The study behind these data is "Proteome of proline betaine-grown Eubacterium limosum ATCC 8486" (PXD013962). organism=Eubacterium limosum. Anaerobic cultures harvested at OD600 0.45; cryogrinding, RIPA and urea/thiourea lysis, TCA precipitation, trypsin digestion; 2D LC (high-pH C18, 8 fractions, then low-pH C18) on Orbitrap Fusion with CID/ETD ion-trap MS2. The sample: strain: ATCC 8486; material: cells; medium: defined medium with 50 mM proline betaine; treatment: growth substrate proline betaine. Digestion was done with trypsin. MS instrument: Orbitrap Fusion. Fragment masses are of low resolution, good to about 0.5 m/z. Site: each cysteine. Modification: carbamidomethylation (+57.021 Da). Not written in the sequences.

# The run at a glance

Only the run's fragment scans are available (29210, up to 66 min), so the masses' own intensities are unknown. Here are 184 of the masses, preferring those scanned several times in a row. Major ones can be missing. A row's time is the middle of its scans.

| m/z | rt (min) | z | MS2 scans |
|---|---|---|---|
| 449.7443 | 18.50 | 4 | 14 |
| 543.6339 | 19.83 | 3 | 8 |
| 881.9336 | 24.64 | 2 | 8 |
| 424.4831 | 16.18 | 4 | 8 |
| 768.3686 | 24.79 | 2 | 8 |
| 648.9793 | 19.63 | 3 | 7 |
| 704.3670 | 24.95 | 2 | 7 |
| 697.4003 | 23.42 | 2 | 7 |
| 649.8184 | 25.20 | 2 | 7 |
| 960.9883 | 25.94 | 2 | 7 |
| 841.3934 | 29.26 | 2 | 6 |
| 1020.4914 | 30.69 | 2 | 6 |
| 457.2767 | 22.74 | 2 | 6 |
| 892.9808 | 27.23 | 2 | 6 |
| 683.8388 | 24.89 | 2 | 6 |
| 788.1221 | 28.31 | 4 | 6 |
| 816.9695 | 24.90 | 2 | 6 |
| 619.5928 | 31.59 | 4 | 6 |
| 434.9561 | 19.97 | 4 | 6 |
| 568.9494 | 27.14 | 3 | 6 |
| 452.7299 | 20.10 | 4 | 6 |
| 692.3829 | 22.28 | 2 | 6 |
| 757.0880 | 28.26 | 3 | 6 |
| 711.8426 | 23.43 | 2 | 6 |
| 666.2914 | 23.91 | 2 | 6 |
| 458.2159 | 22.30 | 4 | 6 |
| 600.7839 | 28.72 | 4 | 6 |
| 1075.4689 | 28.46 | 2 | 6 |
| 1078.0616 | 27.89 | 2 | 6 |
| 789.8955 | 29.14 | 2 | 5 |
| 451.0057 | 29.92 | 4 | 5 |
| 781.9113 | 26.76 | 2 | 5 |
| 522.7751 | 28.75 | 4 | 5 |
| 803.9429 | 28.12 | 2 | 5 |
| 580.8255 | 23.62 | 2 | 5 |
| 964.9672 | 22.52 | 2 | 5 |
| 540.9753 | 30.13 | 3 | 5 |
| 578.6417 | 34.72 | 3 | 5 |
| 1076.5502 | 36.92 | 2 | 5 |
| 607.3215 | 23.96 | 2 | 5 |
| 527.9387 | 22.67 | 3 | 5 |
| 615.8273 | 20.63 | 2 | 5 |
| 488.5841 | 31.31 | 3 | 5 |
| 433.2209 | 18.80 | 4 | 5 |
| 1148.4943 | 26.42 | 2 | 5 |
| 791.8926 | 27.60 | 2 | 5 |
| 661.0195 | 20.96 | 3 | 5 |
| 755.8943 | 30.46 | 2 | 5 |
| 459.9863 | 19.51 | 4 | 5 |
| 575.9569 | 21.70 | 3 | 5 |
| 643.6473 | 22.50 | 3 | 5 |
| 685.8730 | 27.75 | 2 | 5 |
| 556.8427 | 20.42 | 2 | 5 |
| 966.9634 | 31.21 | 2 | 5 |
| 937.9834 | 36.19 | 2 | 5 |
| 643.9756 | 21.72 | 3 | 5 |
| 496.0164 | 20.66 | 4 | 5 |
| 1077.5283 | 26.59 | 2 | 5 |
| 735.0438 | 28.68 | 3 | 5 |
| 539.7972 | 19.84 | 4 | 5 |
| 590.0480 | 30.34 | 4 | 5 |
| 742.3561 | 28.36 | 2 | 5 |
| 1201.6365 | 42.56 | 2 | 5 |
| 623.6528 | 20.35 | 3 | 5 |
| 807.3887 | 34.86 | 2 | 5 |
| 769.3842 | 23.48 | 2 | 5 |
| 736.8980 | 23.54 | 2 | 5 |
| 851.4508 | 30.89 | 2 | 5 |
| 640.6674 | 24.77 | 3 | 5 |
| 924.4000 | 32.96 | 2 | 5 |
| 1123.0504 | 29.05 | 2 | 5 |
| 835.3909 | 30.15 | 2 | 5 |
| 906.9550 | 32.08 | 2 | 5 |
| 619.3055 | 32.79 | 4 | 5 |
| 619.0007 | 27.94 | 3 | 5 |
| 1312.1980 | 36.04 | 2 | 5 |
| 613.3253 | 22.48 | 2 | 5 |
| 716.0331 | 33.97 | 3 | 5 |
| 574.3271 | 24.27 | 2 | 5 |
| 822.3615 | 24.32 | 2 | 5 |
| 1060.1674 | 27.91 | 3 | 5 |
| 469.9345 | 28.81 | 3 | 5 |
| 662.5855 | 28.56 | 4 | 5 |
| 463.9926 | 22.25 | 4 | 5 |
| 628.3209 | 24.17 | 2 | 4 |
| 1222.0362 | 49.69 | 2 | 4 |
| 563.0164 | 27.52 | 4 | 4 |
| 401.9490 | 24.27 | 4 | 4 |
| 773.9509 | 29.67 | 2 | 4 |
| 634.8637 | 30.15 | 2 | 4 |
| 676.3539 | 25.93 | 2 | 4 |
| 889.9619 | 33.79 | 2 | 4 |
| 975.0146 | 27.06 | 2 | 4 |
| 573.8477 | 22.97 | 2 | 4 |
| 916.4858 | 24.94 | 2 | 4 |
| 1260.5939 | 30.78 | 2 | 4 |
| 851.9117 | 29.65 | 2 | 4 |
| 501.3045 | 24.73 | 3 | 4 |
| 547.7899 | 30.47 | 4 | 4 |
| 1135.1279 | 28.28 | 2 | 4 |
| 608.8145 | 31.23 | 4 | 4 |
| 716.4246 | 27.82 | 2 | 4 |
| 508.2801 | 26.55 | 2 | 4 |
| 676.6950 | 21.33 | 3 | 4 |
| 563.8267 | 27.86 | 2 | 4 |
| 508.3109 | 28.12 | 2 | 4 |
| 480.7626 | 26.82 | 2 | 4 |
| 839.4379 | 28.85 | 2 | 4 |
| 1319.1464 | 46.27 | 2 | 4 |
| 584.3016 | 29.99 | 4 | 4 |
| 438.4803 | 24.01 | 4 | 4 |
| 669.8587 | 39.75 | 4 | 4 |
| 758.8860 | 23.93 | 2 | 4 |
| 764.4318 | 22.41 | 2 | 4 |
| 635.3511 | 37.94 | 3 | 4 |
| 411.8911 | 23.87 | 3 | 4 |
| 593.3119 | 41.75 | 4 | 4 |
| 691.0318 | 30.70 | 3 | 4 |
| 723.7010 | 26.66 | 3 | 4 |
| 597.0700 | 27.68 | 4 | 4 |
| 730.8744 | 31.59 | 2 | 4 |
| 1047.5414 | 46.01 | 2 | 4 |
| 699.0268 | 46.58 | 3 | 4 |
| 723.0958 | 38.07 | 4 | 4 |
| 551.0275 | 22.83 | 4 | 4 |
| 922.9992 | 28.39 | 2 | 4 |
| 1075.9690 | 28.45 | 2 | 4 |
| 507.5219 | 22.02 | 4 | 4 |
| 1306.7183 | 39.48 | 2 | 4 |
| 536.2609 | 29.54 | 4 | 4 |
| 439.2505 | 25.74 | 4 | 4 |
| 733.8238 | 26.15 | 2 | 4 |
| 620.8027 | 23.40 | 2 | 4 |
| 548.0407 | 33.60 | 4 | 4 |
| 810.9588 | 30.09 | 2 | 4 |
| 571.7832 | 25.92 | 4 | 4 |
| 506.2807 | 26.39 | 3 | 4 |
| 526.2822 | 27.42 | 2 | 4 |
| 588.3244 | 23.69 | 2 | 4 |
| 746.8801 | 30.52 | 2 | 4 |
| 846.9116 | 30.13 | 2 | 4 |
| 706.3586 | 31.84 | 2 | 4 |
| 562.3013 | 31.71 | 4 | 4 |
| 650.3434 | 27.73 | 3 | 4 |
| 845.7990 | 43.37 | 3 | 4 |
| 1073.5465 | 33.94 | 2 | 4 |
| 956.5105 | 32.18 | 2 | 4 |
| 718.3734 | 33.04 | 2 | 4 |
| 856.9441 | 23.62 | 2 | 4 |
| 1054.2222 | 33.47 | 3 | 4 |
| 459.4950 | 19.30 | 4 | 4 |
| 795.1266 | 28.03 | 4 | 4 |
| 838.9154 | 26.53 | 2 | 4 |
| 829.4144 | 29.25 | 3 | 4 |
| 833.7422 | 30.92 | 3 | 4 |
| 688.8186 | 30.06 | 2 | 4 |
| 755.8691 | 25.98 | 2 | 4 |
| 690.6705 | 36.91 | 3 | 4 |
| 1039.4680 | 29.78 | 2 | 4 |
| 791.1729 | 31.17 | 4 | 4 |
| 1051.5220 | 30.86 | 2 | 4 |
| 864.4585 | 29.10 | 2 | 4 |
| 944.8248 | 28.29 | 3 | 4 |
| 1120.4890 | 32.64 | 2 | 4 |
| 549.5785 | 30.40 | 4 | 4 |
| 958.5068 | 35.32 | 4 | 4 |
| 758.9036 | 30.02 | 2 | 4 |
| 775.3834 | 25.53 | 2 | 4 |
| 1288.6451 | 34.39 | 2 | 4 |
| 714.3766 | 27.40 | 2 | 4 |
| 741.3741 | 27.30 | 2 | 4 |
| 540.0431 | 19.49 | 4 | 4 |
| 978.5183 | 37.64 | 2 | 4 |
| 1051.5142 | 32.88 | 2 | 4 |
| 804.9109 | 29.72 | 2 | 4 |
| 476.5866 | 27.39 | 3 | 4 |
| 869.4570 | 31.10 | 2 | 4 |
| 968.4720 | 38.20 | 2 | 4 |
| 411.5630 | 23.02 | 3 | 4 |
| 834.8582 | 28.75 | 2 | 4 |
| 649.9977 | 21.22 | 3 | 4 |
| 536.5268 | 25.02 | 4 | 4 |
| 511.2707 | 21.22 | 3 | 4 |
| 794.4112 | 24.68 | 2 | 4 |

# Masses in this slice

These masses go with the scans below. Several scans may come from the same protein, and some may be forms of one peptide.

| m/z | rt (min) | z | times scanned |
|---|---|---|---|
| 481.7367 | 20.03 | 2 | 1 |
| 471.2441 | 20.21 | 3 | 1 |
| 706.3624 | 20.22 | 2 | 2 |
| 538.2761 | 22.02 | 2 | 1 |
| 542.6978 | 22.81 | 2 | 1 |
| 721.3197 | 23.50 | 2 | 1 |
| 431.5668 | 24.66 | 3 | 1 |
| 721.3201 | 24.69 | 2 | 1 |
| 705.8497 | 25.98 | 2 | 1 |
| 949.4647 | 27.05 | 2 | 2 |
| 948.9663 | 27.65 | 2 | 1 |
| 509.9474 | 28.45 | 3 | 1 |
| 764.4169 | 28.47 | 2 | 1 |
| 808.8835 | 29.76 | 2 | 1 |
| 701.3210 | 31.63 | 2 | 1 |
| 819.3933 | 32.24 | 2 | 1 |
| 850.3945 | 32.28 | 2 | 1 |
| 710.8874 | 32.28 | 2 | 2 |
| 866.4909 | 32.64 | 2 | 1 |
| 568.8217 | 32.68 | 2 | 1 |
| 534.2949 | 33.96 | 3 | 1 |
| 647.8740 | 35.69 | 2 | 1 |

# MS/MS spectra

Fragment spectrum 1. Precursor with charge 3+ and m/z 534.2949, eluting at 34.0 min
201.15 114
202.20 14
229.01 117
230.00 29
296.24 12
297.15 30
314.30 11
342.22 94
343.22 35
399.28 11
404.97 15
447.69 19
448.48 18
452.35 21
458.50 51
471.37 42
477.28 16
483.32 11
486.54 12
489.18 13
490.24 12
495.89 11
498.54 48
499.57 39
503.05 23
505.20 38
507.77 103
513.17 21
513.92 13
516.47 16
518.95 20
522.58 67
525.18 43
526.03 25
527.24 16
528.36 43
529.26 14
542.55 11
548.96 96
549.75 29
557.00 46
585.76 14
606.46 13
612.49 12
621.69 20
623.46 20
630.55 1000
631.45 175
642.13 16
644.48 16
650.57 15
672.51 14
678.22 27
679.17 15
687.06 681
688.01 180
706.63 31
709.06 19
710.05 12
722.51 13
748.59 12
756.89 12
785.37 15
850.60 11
What each peak is: {"y9++": 498.54, "y10++ +T": 548.96, "y11++ +Y": 630.55, "y12++ +I": 687.06, "b2 +DL": 229.01, "b3 +I": 342.22, "b4 +Y": 505.20, "a2": 201.15, "parent-H2O+++": 528.36}
Proposed sequence: DLIYTTALLHDIGR (probable)
Source protein: HD domain-containing protein (PTZ04_05620, A0ABT5UQC9)

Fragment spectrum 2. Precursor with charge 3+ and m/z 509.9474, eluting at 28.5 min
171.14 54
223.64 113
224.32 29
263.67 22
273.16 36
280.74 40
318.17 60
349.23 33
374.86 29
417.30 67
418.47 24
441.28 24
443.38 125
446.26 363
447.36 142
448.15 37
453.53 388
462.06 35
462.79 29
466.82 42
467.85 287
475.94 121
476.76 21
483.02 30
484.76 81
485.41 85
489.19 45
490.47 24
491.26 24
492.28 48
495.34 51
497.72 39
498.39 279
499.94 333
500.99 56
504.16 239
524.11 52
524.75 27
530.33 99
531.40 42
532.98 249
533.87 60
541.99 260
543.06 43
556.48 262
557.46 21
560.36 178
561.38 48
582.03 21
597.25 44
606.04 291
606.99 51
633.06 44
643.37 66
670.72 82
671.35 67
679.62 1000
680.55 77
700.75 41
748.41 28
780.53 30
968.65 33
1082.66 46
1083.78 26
What each peak is: {"y3 +SSR": 349.23, "y4 +P": 446.26, "y4++": 223.64, "y5 +N": 560.36, "y5++": 280.74, "y7 +TS": 748.41, "y7++": 374.86, "y8++ +H": 443.38, "y9++ +L": 499.94, "y10++ +L": 556.48, "y11++ +V": 606.04, "y12++ +F": 679.62, "y12+++": 453.53, "b2 +GL": 171.14, "b3 +F": 318.17, "b4 +V": 417.30, "b5 +L": 530.33, "b6 +L": 643.37, "b7 +H": 780.53, "b8++ +T": 441.28, "b9 +S": 968.65, "b9++": 484.76, "b10 +N": 1082.66, "b10++": 541.99, "b9-H2O++": 475.94, "b10-H2O++": 532.98, "parent-H2O+++": 504.16, "b4 iso1": 418.47, "y4 iso1": 447.36, "b5 iso1": 531.40, "y5 iso1": 561.38, "b10 iso1": 1083.78}
Proposed sequence: GLFVLLHTSNPSSR (confident)
Source protein: Orotidine 5'-phosphate decarboxylase (pyrF, A0AAC9QSU6)

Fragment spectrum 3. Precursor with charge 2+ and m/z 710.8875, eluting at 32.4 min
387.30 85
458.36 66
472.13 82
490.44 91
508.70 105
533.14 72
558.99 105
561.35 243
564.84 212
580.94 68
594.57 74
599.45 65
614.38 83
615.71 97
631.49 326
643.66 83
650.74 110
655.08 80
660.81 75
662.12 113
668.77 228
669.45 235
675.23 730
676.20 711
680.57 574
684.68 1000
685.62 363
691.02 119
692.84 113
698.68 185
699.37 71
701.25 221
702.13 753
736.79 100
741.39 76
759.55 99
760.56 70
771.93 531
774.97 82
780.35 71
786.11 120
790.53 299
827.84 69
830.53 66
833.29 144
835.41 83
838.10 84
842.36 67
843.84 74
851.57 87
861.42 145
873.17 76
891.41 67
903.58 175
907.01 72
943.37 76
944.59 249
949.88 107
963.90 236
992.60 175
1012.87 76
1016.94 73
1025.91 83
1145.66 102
What each peak is: {"y5": 561.35, "y7 +QT": 790.53, "y8 +I": 903.58, "b6": 631.49, "b7 +Q": 759.55, "b11": 1145.66, "b4-H2O": 387.30, "a5": 490.44, "parent-H2O++": 702.13}
Proposed sequence: GISFLIQTN(deam)GIEK (probable)
Source protein: DUF3037 family protein (B2M23_20735, A0AAC9W585)

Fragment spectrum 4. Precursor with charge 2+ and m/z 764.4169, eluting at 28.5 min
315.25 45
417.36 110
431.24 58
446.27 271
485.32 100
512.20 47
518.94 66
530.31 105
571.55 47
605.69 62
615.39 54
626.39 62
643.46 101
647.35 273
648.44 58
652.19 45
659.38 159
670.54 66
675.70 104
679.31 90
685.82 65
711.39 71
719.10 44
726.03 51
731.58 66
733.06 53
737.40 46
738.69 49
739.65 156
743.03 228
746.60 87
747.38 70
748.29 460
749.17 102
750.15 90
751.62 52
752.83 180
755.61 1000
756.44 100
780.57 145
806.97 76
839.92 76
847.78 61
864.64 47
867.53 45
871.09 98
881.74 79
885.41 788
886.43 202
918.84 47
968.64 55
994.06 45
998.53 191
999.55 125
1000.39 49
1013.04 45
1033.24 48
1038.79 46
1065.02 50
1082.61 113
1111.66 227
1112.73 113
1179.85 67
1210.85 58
Same neutral mass as scan 2, at another charge and at about the same time. Shared peaks include that scan's b5, b6, b7, b9, b10, y4, y7 and y12++.
What each peak is: {"y4": 446.27, "y6 +SN": 647.35, "y7 +T": 748.29, "y8 +H": 885.41, "y9 +L": 998.53, "y10 +L": 1111.66, "y12++ +FV": 679.31, "b4": 417.36, "b5 +L": 530.31, "b6 +L": 643.46, "b7 +H": 780.57, "b9 +TS": 968.64, "b10 +N": 1082.61, "y8-H2O": 867.53, "a6": 615.39, "parent-H2O++": 755.61, "y6 iso1": 648.44, "y7 iso1": 749.17, "y8 iso1": 886.43, "y9 iso1": 999.55, "y10 iso1": 1112.73}
Proposed sequence: GLFVLLHTSNPSSR (confident)
Source protein: Orotidine 5'-phosphate decarboxylase (pyrF, A0AAC9QSU6)

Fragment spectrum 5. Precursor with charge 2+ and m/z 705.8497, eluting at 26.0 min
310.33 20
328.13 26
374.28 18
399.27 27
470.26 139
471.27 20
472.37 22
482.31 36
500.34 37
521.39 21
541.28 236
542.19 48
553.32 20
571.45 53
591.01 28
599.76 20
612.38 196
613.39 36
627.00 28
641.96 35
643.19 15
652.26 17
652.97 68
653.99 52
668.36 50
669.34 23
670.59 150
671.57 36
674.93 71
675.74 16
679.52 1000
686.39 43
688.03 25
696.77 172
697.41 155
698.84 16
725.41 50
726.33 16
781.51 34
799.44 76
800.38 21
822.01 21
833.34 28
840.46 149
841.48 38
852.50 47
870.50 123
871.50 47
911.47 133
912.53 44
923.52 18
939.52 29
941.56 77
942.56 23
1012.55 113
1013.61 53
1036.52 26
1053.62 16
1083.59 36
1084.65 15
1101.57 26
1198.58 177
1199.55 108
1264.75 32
What each peak is: {"y3 +CYK": 470.26, "y4 +A": 541.28, "y5 +A": 612.38, "y6 +I": 725.41, "y7 +D": 840.46, "y8 +A": 911.47, "y9 +T": 1012.55, "y11 +DA": 1198.58, "b3 +IVD": 328.13, "b4 +A": 399.27, "b5 +T": 500.34, "b6 +A": 571.45, "b7 +D": 686.39, "b8 +I": 799.44, "b9 +A": 870.50, "b10 +A": 941.56, "b11 +C": 1101.57, "b12 +Y": 1264.75, "b5-H2O": 482.31, "b6-H2O": 553.32, "b7-H2O": 668.36, "b8-H2O": 781.51, "b9-H2O": 852.50, "b10-H2O": 923.52, "a5": 472.37, "parent-H2O++": 696.77, "y3 iso1": 471.27, "y4 iso1": 542.19, "y5 iso1": 613.39, "b7-H2O iso1": 669.34, "y6 iso1": 726.33, "b8 iso1": 800.38, "y7 iso1": 841.48, "b9 iso1": 871.50, "y8 iso1": 912.53, "b10 iso1": 942.56, "y9 iso1": 1013.61, "y11 iso1": 1199.55}
Proposed sequence: IVDATADIAACYK (confident)
Source protein: Orotidine 5'-phosphate decarboxylase (pyrF, A0AAC9QSU6)

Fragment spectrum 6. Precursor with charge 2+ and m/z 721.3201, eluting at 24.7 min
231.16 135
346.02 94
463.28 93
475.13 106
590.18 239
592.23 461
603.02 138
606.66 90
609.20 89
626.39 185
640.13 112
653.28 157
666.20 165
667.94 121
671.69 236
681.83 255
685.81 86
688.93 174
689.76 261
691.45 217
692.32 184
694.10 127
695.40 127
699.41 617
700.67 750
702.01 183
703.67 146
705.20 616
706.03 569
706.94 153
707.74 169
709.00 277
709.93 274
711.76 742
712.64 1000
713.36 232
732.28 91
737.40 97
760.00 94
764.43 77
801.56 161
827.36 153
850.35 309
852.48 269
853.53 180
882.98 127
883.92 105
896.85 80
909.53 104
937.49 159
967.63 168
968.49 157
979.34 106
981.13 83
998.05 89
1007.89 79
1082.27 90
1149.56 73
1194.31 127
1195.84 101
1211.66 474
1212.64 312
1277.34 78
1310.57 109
What each peak is: {"y4": 463.28, "y5 +E": 592.23, "y6 +I": 705.20, "y7 +F": 852.48, "y10 +DEN(deam)": 1211.66, "b3 +TED": 346.02, "b4 +E": 475.13, "b5 +N(deam)": 590.18, "b6 +F": 737.40, "b7 +I": 850.35, "b8 +E": 979.34, "b11-H2O": 1277.34, "b2 or y2-NH3": 231.16, "parent-H2O++": 712.64, "y7 iso1": 853.53, "y10 iso1": 1212.64}
Proposed sequence: TEDEN(deam)FIENTTK (confident)
Source protein: DUF3037 family protein (B2M23_20735, A0AAC9W585)

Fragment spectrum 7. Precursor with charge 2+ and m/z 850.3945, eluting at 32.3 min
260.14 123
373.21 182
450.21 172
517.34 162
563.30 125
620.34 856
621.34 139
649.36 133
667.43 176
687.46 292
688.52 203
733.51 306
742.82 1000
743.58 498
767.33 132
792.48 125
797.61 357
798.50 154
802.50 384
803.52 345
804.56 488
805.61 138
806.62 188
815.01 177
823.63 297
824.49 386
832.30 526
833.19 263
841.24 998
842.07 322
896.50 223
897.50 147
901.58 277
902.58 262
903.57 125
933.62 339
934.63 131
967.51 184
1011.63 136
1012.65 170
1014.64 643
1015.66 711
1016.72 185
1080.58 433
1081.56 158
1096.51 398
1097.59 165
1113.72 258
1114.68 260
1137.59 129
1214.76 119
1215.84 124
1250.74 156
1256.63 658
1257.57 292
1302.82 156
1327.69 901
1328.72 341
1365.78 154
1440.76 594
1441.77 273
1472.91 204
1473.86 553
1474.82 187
What each peak is: {"y4": 450.21, "y5 +L": 563.30, "y6 +G": 620.34, "y7 +L": 733.51, "y8 +A": 804.56, "y9 +E": 933.62, "y10 +Y": 1096.51, "y11 +C": 1256.63, "y12 +A": 1327.69, "y13 +I": 1440.76, "b2 +MQ": 260.14, "b3 +I": 373.21, "b6 +ACY": 767.33, "b7 +E": 896.50, "b8 +A": 967.51, "b9 +L": 1080.58, "b10 +G": 1137.59, "b11 +L": 1250.74, "b12 +D": 1365.78, "parent-H2O++": 841.24, "y6 iso1": 621.34, "y8 iso1": 805.61, "b7 iso1": 897.50, "y9 iso1": 934.63, "b9 iso1": 1081.56, "y10 iso1": 1097.59, "y11 iso1": 1257.57, "y12 iso1": 1328.72, "y13 iso1": 1441.77}
Proposed sequence: MQIACYEALGLDGMK (confident)
Source protein: Orotidine 5'-phosphate decarboxylase (pyrF, A0AAC9QSU6)

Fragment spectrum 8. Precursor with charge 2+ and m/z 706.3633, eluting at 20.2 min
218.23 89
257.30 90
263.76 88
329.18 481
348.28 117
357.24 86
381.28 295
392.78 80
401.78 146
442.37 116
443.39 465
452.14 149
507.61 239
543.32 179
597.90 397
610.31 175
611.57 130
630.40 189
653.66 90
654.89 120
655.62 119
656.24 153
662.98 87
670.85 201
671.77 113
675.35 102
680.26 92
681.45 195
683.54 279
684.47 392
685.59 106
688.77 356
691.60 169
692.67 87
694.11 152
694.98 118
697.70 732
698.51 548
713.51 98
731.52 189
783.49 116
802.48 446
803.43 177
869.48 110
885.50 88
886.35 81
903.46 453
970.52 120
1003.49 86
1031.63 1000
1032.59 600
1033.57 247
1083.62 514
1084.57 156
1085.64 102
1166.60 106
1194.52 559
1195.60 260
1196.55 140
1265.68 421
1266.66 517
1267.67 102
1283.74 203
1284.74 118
What each peak is: {"y2 +AK": 218.23, "y3 +Y": 381.28, "y5 +TQ": 610.31, "y6 +A": 681.45, "y8 +ST": 869.48, "y9 +T": 970.52, "y10 +I": 1083.62, "b3 +RGD": 329.18, "b4 +I": 442.37, "b5 +T": 543.32, "b6 +S": 630.40, "b7 +T": 731.52, "b8 +A": 802.48, "b8++": 401.78, "b9 +T": 903.46, "b10 +Q": 1031.63, "b11 +Y": 1194.52, "b11++": 597.90, "b12 +A": 1265.68, "b7-H2O": 713.51, "b9-H2O": 885.50, "a11": 1166.60, "parent-H2O++": 697.70, "b8 iso1": 803.43, "b10 iso1": 1032.59, "y10 iso1": 1084.57, "b11 iso1": 1195.60}
Proposed sequence: RGDITSTATQYAK (confident)
Source protein: Orotidine 5'-phosphate decarboxylase (pyrF, A0AAC9QSU6)

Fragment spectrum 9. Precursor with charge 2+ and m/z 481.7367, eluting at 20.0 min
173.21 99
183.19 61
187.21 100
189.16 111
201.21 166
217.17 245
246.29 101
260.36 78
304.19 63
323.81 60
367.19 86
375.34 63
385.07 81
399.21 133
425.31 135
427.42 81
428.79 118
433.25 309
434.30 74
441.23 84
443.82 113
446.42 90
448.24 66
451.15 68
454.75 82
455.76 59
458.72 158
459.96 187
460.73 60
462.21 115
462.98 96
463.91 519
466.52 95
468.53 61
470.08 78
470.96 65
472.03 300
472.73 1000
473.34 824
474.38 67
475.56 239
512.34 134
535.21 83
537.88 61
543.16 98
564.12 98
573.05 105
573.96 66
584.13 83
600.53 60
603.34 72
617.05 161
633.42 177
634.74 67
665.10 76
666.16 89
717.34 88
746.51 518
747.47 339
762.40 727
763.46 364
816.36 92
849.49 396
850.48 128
What each peak is: {"y2 +LK": 260.36, "y5 +EDE": 633.42, "y6 +E": 762.40, "y7 +S": 849.49, "y7++": 425.31, "b2 +LS": 201.21, "b7": 816.36, "b2-H2O": 183.19, "b4-H2O": 441.23, "a2": 173.21, "parent-H2O++": 472.73, "y6 iso1": 763.46, "y7 iso1": 850.48}
Proposed sequence: LSEEDELK (confident)
Source protein: DUF3037 family protein (B2M23_20735, A0AAC9W585)

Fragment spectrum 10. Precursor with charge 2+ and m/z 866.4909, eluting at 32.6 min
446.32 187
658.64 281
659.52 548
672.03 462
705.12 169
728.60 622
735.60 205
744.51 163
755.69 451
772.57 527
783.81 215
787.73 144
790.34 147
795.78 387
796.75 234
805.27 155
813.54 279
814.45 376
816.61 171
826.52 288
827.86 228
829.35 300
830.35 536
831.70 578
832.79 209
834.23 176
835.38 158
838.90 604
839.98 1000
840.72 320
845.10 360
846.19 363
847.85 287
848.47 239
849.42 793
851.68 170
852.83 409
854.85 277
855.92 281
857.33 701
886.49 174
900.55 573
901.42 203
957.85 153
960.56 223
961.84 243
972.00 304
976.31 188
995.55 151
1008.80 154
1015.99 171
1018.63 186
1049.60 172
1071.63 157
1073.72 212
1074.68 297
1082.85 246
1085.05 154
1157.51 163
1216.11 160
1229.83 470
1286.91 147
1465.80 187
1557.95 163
What each peak is: {"y4": 446.32, "y7 +GGV": 659.52, "y8 +I": 772.57, "y10 +GA": 900.55, "y11 +A": 972.00, "y14 +GNS": 1229.83, "y15++ +I": 672.03, "y16++ +I": 728.60, "b10": 960.56, "b11 +I": 1073.72, "b14 +GGV": 1286.91, "b17 +TGI": 1557.95, "y9-NH3": 826.52, "b7-NH3": 744.51, "b8-H2O": 814.45, "parent-H2O++": 857.33, "y10 iso1": 901.42}
Proposed sequence: YLIIGNSAGAIGGVTGIR (confident)
Source protein: FAD-dependent oxidoreductase (B2M23_05660, A0AAC9QSH7)

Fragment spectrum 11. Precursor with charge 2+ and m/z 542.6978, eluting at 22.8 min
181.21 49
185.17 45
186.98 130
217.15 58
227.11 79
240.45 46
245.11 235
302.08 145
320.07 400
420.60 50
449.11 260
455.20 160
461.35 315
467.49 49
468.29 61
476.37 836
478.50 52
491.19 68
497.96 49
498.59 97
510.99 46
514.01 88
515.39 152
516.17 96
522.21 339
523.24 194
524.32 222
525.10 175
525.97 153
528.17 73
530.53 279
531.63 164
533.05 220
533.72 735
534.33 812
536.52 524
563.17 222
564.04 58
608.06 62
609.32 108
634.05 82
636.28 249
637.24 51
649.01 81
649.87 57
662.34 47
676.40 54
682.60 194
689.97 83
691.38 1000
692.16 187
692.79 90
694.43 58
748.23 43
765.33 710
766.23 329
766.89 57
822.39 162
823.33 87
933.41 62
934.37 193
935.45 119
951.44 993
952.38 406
What each peak is: {"y3 +GED": 320.07, "y4 +E": 449.11, "y5 +N": 563.17, "y6 +Q": 691.38, "b4": 522.21, "b5 +N": 636.28, "b6 +E": 765.33, "b7 +G": 822.39, "b8 +E": 951.44, "y2-H2O": 245.11, "y3-H2O": 302.08, "b6-NH3": 748.23, "b8-H2O": 933.41, "b8-NH3": 934.37, "parent-H2O++": 533.72, "y5 iso1": 564.04, "b5 iso1": 637.24, "b6 iso1": 766.23, "b7 iso1": 823.33, "b8-NH3 iso1": 935.45, "b8 iso1": 952.38}
Proposed sequence: MFDQNEGED (confident)
Source protein: DNA-binding transcriptional regulator (B2M23_13145, A0A0U3EE56)

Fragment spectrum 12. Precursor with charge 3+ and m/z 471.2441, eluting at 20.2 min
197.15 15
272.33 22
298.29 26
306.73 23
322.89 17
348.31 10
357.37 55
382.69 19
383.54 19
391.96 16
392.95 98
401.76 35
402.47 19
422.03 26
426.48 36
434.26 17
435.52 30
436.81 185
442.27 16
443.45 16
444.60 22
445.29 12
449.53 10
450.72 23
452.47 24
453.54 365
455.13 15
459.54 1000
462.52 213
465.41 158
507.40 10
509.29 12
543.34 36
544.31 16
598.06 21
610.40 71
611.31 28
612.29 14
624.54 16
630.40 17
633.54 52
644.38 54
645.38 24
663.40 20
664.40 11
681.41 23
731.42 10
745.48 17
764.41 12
Same neutral mass as scan 8, at another charge and at about the same time. Recurring here: that scan's b5, b8++, b11++, y5 and y6.
What each peak is: {"y5": 610.40, "y6 +A": 681.41, "y8++ +ST": 435.52, "b5": 543.34, "b5++": 272.33, "b8++ +STA": 401.76, "b9++ +T": 452.47, "b11++ +QY": 598.06, "b12++ +A": 633.54, "y6-H2O": 663.40, "b8-H2O++": 392.95, "parent-H2O+++": 465.41, "b5 iso1": 544.31, "y5 iso1": 611.31, "y6-H2O iso1": 664.40}
Proposed sequence: RGDITSTATQYAK (confident)
Source protein: Orotidine 5'-phosphate decarboxylase (pyrF, A0AAC9QSU6)

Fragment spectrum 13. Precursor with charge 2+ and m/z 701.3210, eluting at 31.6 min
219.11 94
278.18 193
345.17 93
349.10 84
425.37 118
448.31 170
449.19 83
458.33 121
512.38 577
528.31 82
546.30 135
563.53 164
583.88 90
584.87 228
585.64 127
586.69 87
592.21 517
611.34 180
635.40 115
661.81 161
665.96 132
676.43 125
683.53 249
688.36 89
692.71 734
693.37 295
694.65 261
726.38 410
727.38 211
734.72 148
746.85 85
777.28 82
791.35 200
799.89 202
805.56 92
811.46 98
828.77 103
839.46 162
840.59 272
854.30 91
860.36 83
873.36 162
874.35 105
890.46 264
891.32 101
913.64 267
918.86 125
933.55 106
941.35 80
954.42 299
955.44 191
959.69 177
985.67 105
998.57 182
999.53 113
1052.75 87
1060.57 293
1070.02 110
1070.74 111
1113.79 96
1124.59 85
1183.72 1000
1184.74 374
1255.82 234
What each peak is: {"y2 +MK": 278.18, "y3 +F": 425.37, "y4 +S": 512.38, "y5 +V": 611.34, "y6 +D": 726.38, "y7 +I": 839.46, "y8 +D": 954.42, "y10 +ND": 1183.72, "y10++": 592.21, "y11++ +F": 665.96, "b2 +AF": 219.11, "b4 +ND": 448.31, "b6 +DI": 676.43, "b7 +D": 791.35, "b8 +V": 890.46, "b10 +SF": 1124.59, "b5-NH3": 546.30, "b8-NH3": 873.36, "parent-H2O++": 692.71, "y6 iso1": 727.38, "b8-NH3 iso1": 874.35, "b8 iso1": 891.32, "y8 iso1": 955.44, "y10 iso1": 1184.74}
Proposed sequence: AFNDDIDVSFMK (confident)
Source protein: DUF3037 family protein (B2M23_20735, A0AAC9W585)

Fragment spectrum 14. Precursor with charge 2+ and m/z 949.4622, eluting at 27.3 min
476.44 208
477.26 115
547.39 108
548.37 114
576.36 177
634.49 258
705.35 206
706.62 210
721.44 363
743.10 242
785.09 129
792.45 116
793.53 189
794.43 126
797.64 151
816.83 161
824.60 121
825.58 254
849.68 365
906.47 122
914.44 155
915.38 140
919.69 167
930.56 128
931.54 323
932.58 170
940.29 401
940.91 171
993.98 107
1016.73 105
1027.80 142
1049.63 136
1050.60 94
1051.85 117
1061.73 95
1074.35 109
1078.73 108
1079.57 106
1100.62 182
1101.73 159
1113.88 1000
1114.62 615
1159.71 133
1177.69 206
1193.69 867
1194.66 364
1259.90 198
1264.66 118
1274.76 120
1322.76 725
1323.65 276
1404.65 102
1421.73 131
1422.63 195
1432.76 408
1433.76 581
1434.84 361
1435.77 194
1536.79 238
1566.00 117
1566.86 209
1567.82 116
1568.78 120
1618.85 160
What each peak is: {"y4": 476.44, "y5 +A": 547.39, "y6 +S": 634.49, "y7 +S": 721.44, "y9 +GA": 849.68, "y11 +QT": 1078.73, "y12 +N(deam)": 1193.69, "y13 +E": 1322.76, "y14 +V": 1421.73, "y15 +D": 1536.79, "y16++ +I": 825.58, "b5": 576.36, "b6 +E": 705.35, "b9 +N(deam)QT": 1049.63, "b11 +GA": 1177.69, "b12 +S": 1264.66, "b14 +SA": 1422.63, "b8-H2O": 930.56, "b8-NH3": 931.54, "b11-H2O": 1159.71, "b16-H2O": 1618.85, "a5": 548.37, "y8 or a7": 792.45, "parent-H2O++": 940.29, "b9 iso1": 1050.60, "y12 iso1": 1194.66, "y13 iso1": 1323.65}
Proposed sequence: TFIDVEN(deam)QTGASSATISR (possible); or TFIDVENQ(deam)TGASSATISR (unlikely)
Source protein: DNA-binding transcriptional regulator (B2M23_13145, A0A0U3EE56)

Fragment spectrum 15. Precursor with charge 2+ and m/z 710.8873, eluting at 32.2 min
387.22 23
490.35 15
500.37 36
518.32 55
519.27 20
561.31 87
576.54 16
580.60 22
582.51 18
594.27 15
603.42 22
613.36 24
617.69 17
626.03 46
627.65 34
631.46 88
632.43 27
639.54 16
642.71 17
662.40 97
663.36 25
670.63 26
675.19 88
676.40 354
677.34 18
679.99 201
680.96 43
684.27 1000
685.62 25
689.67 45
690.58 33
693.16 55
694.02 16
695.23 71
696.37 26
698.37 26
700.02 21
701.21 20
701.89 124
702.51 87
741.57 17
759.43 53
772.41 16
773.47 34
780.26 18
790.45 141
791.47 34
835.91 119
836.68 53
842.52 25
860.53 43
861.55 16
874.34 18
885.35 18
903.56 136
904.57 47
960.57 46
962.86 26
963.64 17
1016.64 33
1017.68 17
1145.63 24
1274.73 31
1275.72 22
The same precursor as scan 3 and at about the same time. The peaks in common include scan 3's b6, b7, y5, y7 and y8.
What each peak is: {"y5": 561.31, "y6 +T": 662.40, "y7 +Q": 790.45, "y8 +I": 903.56, "y9 +L": 1016.64, "y11++ +SF": 626.03, "b5": 518.32, "b6 +I": 631.46, "b7 +Q": 759.43, "b8 +T": 860.53, "b12": 1274.73, "y7-NH3": 773.47, "b4-H2O": 387.22, "b5-H2O": 500.37, "b6-H2O": 613.36, "b8-H2O": 842.52, "a6": 603.42, "parent-H2O++": 701.89, "b5 iso1": 519.27, "b6 iso1": 632.43, "y6 iso1": 663.36, "y7 iso1": 791.47, "b8 iso1": 861.55, "y8 iso1": 904.57, "y9 iso1": 1017.68, "b12 iso1": 1275.72}
Proposed sequence: GISFLIQTN(deam)GIEK (probable)
Source protein: DUF3037 family protein (B2M23_20735, A0AAC9W585)

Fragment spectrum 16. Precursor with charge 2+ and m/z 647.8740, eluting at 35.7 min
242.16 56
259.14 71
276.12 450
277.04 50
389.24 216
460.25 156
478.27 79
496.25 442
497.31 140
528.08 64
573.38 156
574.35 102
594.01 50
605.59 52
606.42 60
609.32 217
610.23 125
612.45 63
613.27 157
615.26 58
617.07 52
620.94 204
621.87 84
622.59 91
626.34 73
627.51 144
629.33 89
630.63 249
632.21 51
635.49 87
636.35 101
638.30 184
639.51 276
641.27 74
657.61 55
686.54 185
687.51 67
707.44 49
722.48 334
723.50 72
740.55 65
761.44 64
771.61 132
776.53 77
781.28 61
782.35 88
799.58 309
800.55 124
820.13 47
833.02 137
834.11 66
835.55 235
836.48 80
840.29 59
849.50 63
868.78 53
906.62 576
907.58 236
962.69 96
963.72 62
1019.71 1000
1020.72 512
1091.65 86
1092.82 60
What each peak is: {"y4": 496.25, "y5 +L": 609.32, "y6 +L": 722.48, "y7 +L": 835.55, "y8 +A": 906.62, "y9 +I": 1019.71, "b2 +FQ": 276.12, "b3 +I": 389.24, "b4 +A": 460.25, "b5 +L": 573.38, "b6 +L": 686.54, "b7 +L": 799.58, "b8 +Y": 962.69, "b9 +E": 1091.65, "y4-H2O": 478.27, "b2-NH3": 259.14, "y4 iso1": 497.31, "b6 iso1": 687.51, "y6 iso1": 723.50, "b7 iso1": 800.55, "y7 iso1": 836.48, "y8 iso1": 907.58, "b8 iso1": 963.72, "y9 iso1": 1020.72, "b9 iso1": 1092.82}
Proposed sequence: FQIALLLYEGK (confident)
Source protein: DNA-binding transcriptional regulator (B2M23_13145, A0A0U3EE56)

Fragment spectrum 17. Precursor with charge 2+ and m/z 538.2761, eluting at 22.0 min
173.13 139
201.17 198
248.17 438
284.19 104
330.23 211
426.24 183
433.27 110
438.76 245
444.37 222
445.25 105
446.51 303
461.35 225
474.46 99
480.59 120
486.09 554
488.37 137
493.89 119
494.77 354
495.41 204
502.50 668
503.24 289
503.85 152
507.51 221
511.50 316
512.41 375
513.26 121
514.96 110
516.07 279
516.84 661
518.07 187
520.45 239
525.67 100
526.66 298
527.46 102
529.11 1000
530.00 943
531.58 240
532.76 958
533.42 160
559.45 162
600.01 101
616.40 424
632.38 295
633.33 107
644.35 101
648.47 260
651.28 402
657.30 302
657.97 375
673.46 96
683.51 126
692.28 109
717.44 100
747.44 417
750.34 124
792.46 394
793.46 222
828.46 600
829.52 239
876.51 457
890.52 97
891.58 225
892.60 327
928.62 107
What each peak is: {"y2 +TK": 248.17, "y5 +GLD": 533.42, "y6 +V": 632.38, "y7 +C": 792.46, "y8 +V": 891.58, "y8++": 446.51, "y9++ +P": 494.77, "b3 +SPV": 284.19, "b4 +C": 444.37, "b8": 828.46, "b4-H2O": 426.24, "parent-H2O++": 529.11, "y6 iso1": 633.33, "y7 iso1": 793.46, "b8 iso1": 829.52}
Proposed sequence: SPVCVGLDTK (confident)
Source protein: Orotidine 5'-phosphate decarboxylase (pyrF, A0AAC9QSU6)

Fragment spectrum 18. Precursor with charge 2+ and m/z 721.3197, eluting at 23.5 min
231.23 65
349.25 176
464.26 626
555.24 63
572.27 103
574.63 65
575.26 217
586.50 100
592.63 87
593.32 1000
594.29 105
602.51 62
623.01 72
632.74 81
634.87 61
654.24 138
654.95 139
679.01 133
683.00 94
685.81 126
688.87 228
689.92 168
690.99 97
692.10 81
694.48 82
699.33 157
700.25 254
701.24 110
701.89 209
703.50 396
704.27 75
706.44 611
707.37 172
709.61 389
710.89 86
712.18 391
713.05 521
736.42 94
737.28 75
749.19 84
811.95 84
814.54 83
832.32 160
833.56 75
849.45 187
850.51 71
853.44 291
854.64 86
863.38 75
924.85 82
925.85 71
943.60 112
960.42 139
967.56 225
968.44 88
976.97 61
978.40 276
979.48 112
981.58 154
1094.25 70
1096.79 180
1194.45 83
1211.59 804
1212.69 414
What each peak is: {"y3 +TTK": 349.25, "y4 +N(deam)": 464.26, "y5 +E": 593.32, "y6 +I": 706.44, "y7 +F": 853.44, "y8 +N": 967.56, "y10 +DE": 1211.59, "b6": 736.42, "b7 +I": 849.45, "b8 +E": 978.40, "b10 +N(deam)T": 1194.45, "y5-H2O": 575.26, "b5-NH3": 572.27, "b7-NH3": 832.32, "b8-H2O": 960.42, "parent-H2O++": 712.18, "y5 iso1": 594.29, "y6 iso1": 707.37, "b7 iso1": 850.51, "y7 iso1": 854.64, "y8 iso1": 968.44, "b8 iso1": 979.48, "y10 iso1": 1212.69}
Proposed sequence: TEDENFIEN(deam)TTK (confident)
Source protein: DUF3037 family protein (B2M23_20735, A0AAC9W585)

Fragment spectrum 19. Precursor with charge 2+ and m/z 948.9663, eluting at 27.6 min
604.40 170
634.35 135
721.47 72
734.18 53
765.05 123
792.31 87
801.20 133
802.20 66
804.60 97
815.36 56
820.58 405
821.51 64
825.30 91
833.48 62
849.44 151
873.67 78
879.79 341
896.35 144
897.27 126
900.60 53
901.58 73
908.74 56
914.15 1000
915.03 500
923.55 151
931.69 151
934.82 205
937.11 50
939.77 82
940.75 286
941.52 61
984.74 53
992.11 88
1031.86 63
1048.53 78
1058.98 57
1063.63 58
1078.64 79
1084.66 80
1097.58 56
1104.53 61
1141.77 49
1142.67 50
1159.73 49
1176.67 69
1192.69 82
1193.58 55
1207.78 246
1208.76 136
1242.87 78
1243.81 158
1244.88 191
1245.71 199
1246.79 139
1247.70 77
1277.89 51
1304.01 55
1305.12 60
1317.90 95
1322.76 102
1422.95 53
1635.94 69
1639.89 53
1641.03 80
What each peak is: {"y6": 634.35, "y7 +S": 721.47, "y8 +A": 792.31, "y9 +G": 849.44, "y11 +QT": 1078.64, "y12 +N": 1192.69, "y16++": 825.30, "b9": 1048.53, "b11 +GA": 1176.67, "b16": 1635.94, "b7-H2O": 801.20, "b12-H2O": 1245.71, "parent-H2O++": 939.77, "b7-H2O iso1": 802.20, "y12 iso1": 1193.58, "b12-H2O iso1": 1246.79}
Proposed sequence: TFIDVENQTGASSATISR (probable)
Source protein: DNA-binding transcriptional regulator (B2M23_13145, A0A0U3EE56)

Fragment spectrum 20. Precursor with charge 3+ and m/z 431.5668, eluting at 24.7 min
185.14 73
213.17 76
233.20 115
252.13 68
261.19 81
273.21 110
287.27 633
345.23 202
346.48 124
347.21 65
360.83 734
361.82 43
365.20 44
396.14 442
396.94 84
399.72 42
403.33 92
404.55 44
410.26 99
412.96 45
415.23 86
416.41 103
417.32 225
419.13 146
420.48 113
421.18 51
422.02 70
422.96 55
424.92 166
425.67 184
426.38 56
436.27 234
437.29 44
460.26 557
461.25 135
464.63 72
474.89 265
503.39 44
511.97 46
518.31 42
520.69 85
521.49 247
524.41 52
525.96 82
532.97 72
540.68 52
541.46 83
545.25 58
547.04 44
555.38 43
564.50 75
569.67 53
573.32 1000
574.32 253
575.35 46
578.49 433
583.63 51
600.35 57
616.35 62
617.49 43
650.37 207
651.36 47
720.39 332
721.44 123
What each peak is: {"y3 +VAR": 345.23, "y4 +D": 460.26, "y9++": 521.49, "y10++ +N": 578.49, "b2 +HN": 252.13, "b3 +L": 365.20, "b4 +A": 436.27, "b7++ +HFL": 417.32, "b8++ +D": 474.89, "b9++ +V": 524.41, "b3-H2O": 347.21, "b5++ or y5++": 287.27, "y6++ or b6++": 360.83, "y5 or b5": 573.32, "y6 or b6": 720.39, "parent-H2O+++": 425.67, "b4 iso1": 437.29, "y4 iso1": 461.25}
Proposed sequence: HNLAHFLDVAR (confident)
Source protein: HD domain-containing protein (PTZ04_05620, A0ABT5UQC9)

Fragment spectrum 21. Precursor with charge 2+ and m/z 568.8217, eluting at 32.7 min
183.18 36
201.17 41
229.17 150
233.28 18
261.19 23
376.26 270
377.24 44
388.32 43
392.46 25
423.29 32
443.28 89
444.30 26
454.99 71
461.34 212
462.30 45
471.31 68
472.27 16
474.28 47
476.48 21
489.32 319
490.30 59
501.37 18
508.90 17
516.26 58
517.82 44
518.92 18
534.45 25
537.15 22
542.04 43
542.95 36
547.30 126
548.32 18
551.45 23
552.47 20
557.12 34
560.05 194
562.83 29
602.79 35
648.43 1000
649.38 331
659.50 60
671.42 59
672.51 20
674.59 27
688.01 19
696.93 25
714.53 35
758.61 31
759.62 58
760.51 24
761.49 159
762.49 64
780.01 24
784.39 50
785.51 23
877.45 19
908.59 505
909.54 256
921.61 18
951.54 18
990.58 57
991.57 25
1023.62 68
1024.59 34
What each peak is: {"y3 +YLK": 423.29, "y4 +Q": 551.45, "y5 +P": 648.43, "y6 +L": 761.49, "y7 +F": 908.59, "y8 +D": 1023.62, "b2 +ID": 229.17, "b3 +F": 376.26, "b4 +L": 489.32, "b6 +PQ": 714.53, "b7 +Y": 877.45, "b8 +L": 990.58, "b4-H2O": 471.31, "a2": 201.17, "a4": 461.34, "parent-H2O++": 560.05, "b3 iso1": 377.24, "b4 iso1": 490.30, "y5 iso1": 649.38, "y6 iso1": 762.49, "y7 iso1": 909.54, "b8 iso1": 991.57, "y8 iso1": 1024.59}
Proposed sequence: IDFLPQYLK (confident)
Source protein: Orotidine 5'-phosphate decarboxylase (pyrF, A0AAC9QSU6)

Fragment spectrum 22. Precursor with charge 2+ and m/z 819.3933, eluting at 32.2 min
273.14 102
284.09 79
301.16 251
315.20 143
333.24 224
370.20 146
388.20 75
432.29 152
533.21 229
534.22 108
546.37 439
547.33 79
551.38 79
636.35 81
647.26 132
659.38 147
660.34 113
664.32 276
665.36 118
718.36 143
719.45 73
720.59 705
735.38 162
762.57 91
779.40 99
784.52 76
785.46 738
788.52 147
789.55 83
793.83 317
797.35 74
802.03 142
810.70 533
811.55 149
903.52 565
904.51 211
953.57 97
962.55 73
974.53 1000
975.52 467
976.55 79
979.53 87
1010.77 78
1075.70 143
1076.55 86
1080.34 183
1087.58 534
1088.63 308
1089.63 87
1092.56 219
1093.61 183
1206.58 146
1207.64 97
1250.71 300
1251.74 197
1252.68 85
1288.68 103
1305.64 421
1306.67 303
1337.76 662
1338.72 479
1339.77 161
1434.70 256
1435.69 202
What each peak is: {"y3 +EGK": 333.24, "y4 +V": 432.29, "y5 +N": 546.37, "y6 +L": 659.38, "y7 +E": 788.52, "y8 +D": 903.52, "y9 +A": 974.53, "y10 +I": 1087.58, "y11 +Y": 1250.71, "y12 +S": 1337.76, "y13++ +W": 762.57, "b2 +NW": 301.16, "b3 +S": 388.20, "b4 +Y": 551.38, "b5 +I": 664.32, "b6 +A": 735.38, "b8 +DE": 979.53, "b9 +L": 1092.56, "b10 +N": 1206.58, "b11 +V": 1305.64, "b12 +E": 1434.70, "y3-H2O": 315.20, "b2-NH3": 284.09, "b3-H2O": 370.20, "b4-H2O": 533.21, "b5-NH3": 647.26, "b6-NH3": 718.36, "b8-NH3": 962.55, "b11-NH3": 1288.68, "a2": 273.14, "a5": 636.35, "parent-H2O++": 810.70, "y5 iso1": 547.33, "b5 iso1": 665.36, "b6-NH3 iso1": 719.45, "y7 iso1": 789.55, "y8 iso1": 904.51, "y9 iso1": 975.52, "y10 iso1": 1088.63, "b9 iso1": 1093.61, "b10 iso1": 1207.64, "y11 iso1": 1251.74, "b11 iso1": 1306.67, "y12 iso1": 1338.72, "b12 iso1": 1435.69}
Proposed sequence: NWSYIADELNVEGK (confident)
Source protein: DUF3037 family protein (B2M23_20735, A0AAC9W585)

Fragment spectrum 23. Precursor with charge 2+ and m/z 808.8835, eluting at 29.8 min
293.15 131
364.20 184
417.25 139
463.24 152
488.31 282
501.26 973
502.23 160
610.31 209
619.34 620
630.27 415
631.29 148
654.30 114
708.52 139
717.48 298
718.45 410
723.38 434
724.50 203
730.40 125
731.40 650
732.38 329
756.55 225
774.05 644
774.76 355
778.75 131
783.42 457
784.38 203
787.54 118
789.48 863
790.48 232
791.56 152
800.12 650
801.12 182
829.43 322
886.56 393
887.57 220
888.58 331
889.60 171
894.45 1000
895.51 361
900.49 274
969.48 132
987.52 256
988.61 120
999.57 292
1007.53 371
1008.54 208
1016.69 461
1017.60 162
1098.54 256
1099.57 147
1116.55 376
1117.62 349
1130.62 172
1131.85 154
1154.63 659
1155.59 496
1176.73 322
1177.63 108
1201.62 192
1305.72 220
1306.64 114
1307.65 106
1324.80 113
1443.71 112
What each peak is: {"y4": 501.26, "y5 +E": 630.27, "y6 +T": 731.40, "y7 +Y": 894.45, "y8 +L": 1007.53, "y9 +F": 1154.63, "y11 +AV": 1324.80, "b2 +YE": 293.15, "b3 +A": 364.20, "b4 +V": 463.24, "b5 +F": 610.31, "b6 +L": 723.38, "b7 +Y": 886.56, "b8 +T": 987.52, "b9 +E": 1116.55, "b8-H2O": 969.48, "b9-H2O": 1098.54, "parent-H2O++": 800.12, "y4 iso1": 502.23, "y5 iso1": 631.29, "b6 iso1": 724.50, "y6 iso1": 732.38, "b7 iso1": 887.57, "y7 iso1": 895.51, "b8 iso1": 988.61, "y8 iso1": 1008.54, "b9-H2O iso1": 1099.57, "y9 iso1": 1155.59}
Proposed sequence: YEAVFLYTEPNDR (confident)
Source protein: DUF3037 family protein (B2M23_20735, A0AAC9W585)

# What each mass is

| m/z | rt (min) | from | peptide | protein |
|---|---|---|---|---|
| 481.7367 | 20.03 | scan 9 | LSEEDELK | DUF3037 family protein (A0AAC9W585) |
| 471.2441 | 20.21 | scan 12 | RGDITSTATQYAK | pyrF |
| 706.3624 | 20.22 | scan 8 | RGDITSTATQYAK | pyrF |
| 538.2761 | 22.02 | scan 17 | SPVCVGLDTK | pyrF |
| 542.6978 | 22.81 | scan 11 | MFDQNEGED | DNA-binding transcriptional regulator (A0A0U3EE56) |
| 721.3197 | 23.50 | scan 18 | TEDENFIEN(deam)TTK | DUF3037 family protein (A0AAC9W585) |
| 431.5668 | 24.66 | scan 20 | HNLAHFLDVAR | HD domain-containing protein (A0ABT5UQC9) |
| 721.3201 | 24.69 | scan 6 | TEDEN(deam)FIENTTK | DUF3037 family protein (A0AAC9W585) |
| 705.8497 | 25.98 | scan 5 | IVDATADIAACYK | pyrF |
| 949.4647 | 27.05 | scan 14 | TFIDVEN(deam)QTGASSATISR (site uncertain) | DNA-binding transcriptional regulator (A0A0U3EE56) |
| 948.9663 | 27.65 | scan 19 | TFIDVENQTGASSATISR | DNA-binding transcriptional regulator (A0A0U3EE56) |
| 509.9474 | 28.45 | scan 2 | GLFVLLHTSNPSSR | pyrF |
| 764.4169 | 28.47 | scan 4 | GLFVLLHTSNPSSR | pyrF |
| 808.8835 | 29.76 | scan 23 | YEAVFLYTEPNDR | DUF3037 family protein (A0AAC9W585) |
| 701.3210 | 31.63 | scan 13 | AFNDDIDVSFMK | DUF3037 family protein (A0AAC9W585) |
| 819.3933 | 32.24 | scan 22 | NWSYIADELNVEGK | DUF3037 family protein (A0AAC9W585) |
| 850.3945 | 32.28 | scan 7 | MQIACYEALGLDGMK | pyrF |
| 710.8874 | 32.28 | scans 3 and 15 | GISFLIQTN(deam)GIEK | DUF3037 family protein (A0AAC9W585) |
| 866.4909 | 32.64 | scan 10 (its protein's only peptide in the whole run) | YLIIGNSAGAIGGVTGIR | FAD-dependent oxidoreductase (A0AAC9QSH7) (rests on one peptide) |
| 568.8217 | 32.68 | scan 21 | IDFLPQYLK | pyrF |
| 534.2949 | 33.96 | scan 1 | DLIYTTALLHDIGR | HD domain-containing protein (A0ABT5UQC9) |
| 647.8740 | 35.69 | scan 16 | FQIALLLYEGK | DNA-binding transcriptional regulator (A0A0U3EE56) |

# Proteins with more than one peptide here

- Scans 1 and 20: 2 peptides of HD domain-containing protein (PTZ04_05620, A0ABT5UQC9). These scans cover residues 36-46 and 62-75 of its 161 residues.
- Scans 2, 4, 5, 7, 8, 12, 17 and 21: 6 peptides of Orotidine 5'-phosphate decarboxylase (pyrF, A0AAC9QSU6). These scans cover residues 13-31, 48-75, 97-109 and 145-158 of its 288 residues.
- Scans 3, 6, 9, 13, 15, 18, 22 and 23: 6 peptides of DUF3037 family protein (B2M23_20735, A0AAC9W585). These scans cover residues 50-61, 105-116, 129-136, 193-219 and 244-256 of its 258 residues.
- Scans 11, 14, 16 and 19: 3 peptides of DNA-binding transcriptional regulator (B2M23_13145, A0A0U3EE56). These scans cover residues 43-71 and 89-97 of its 97 residues.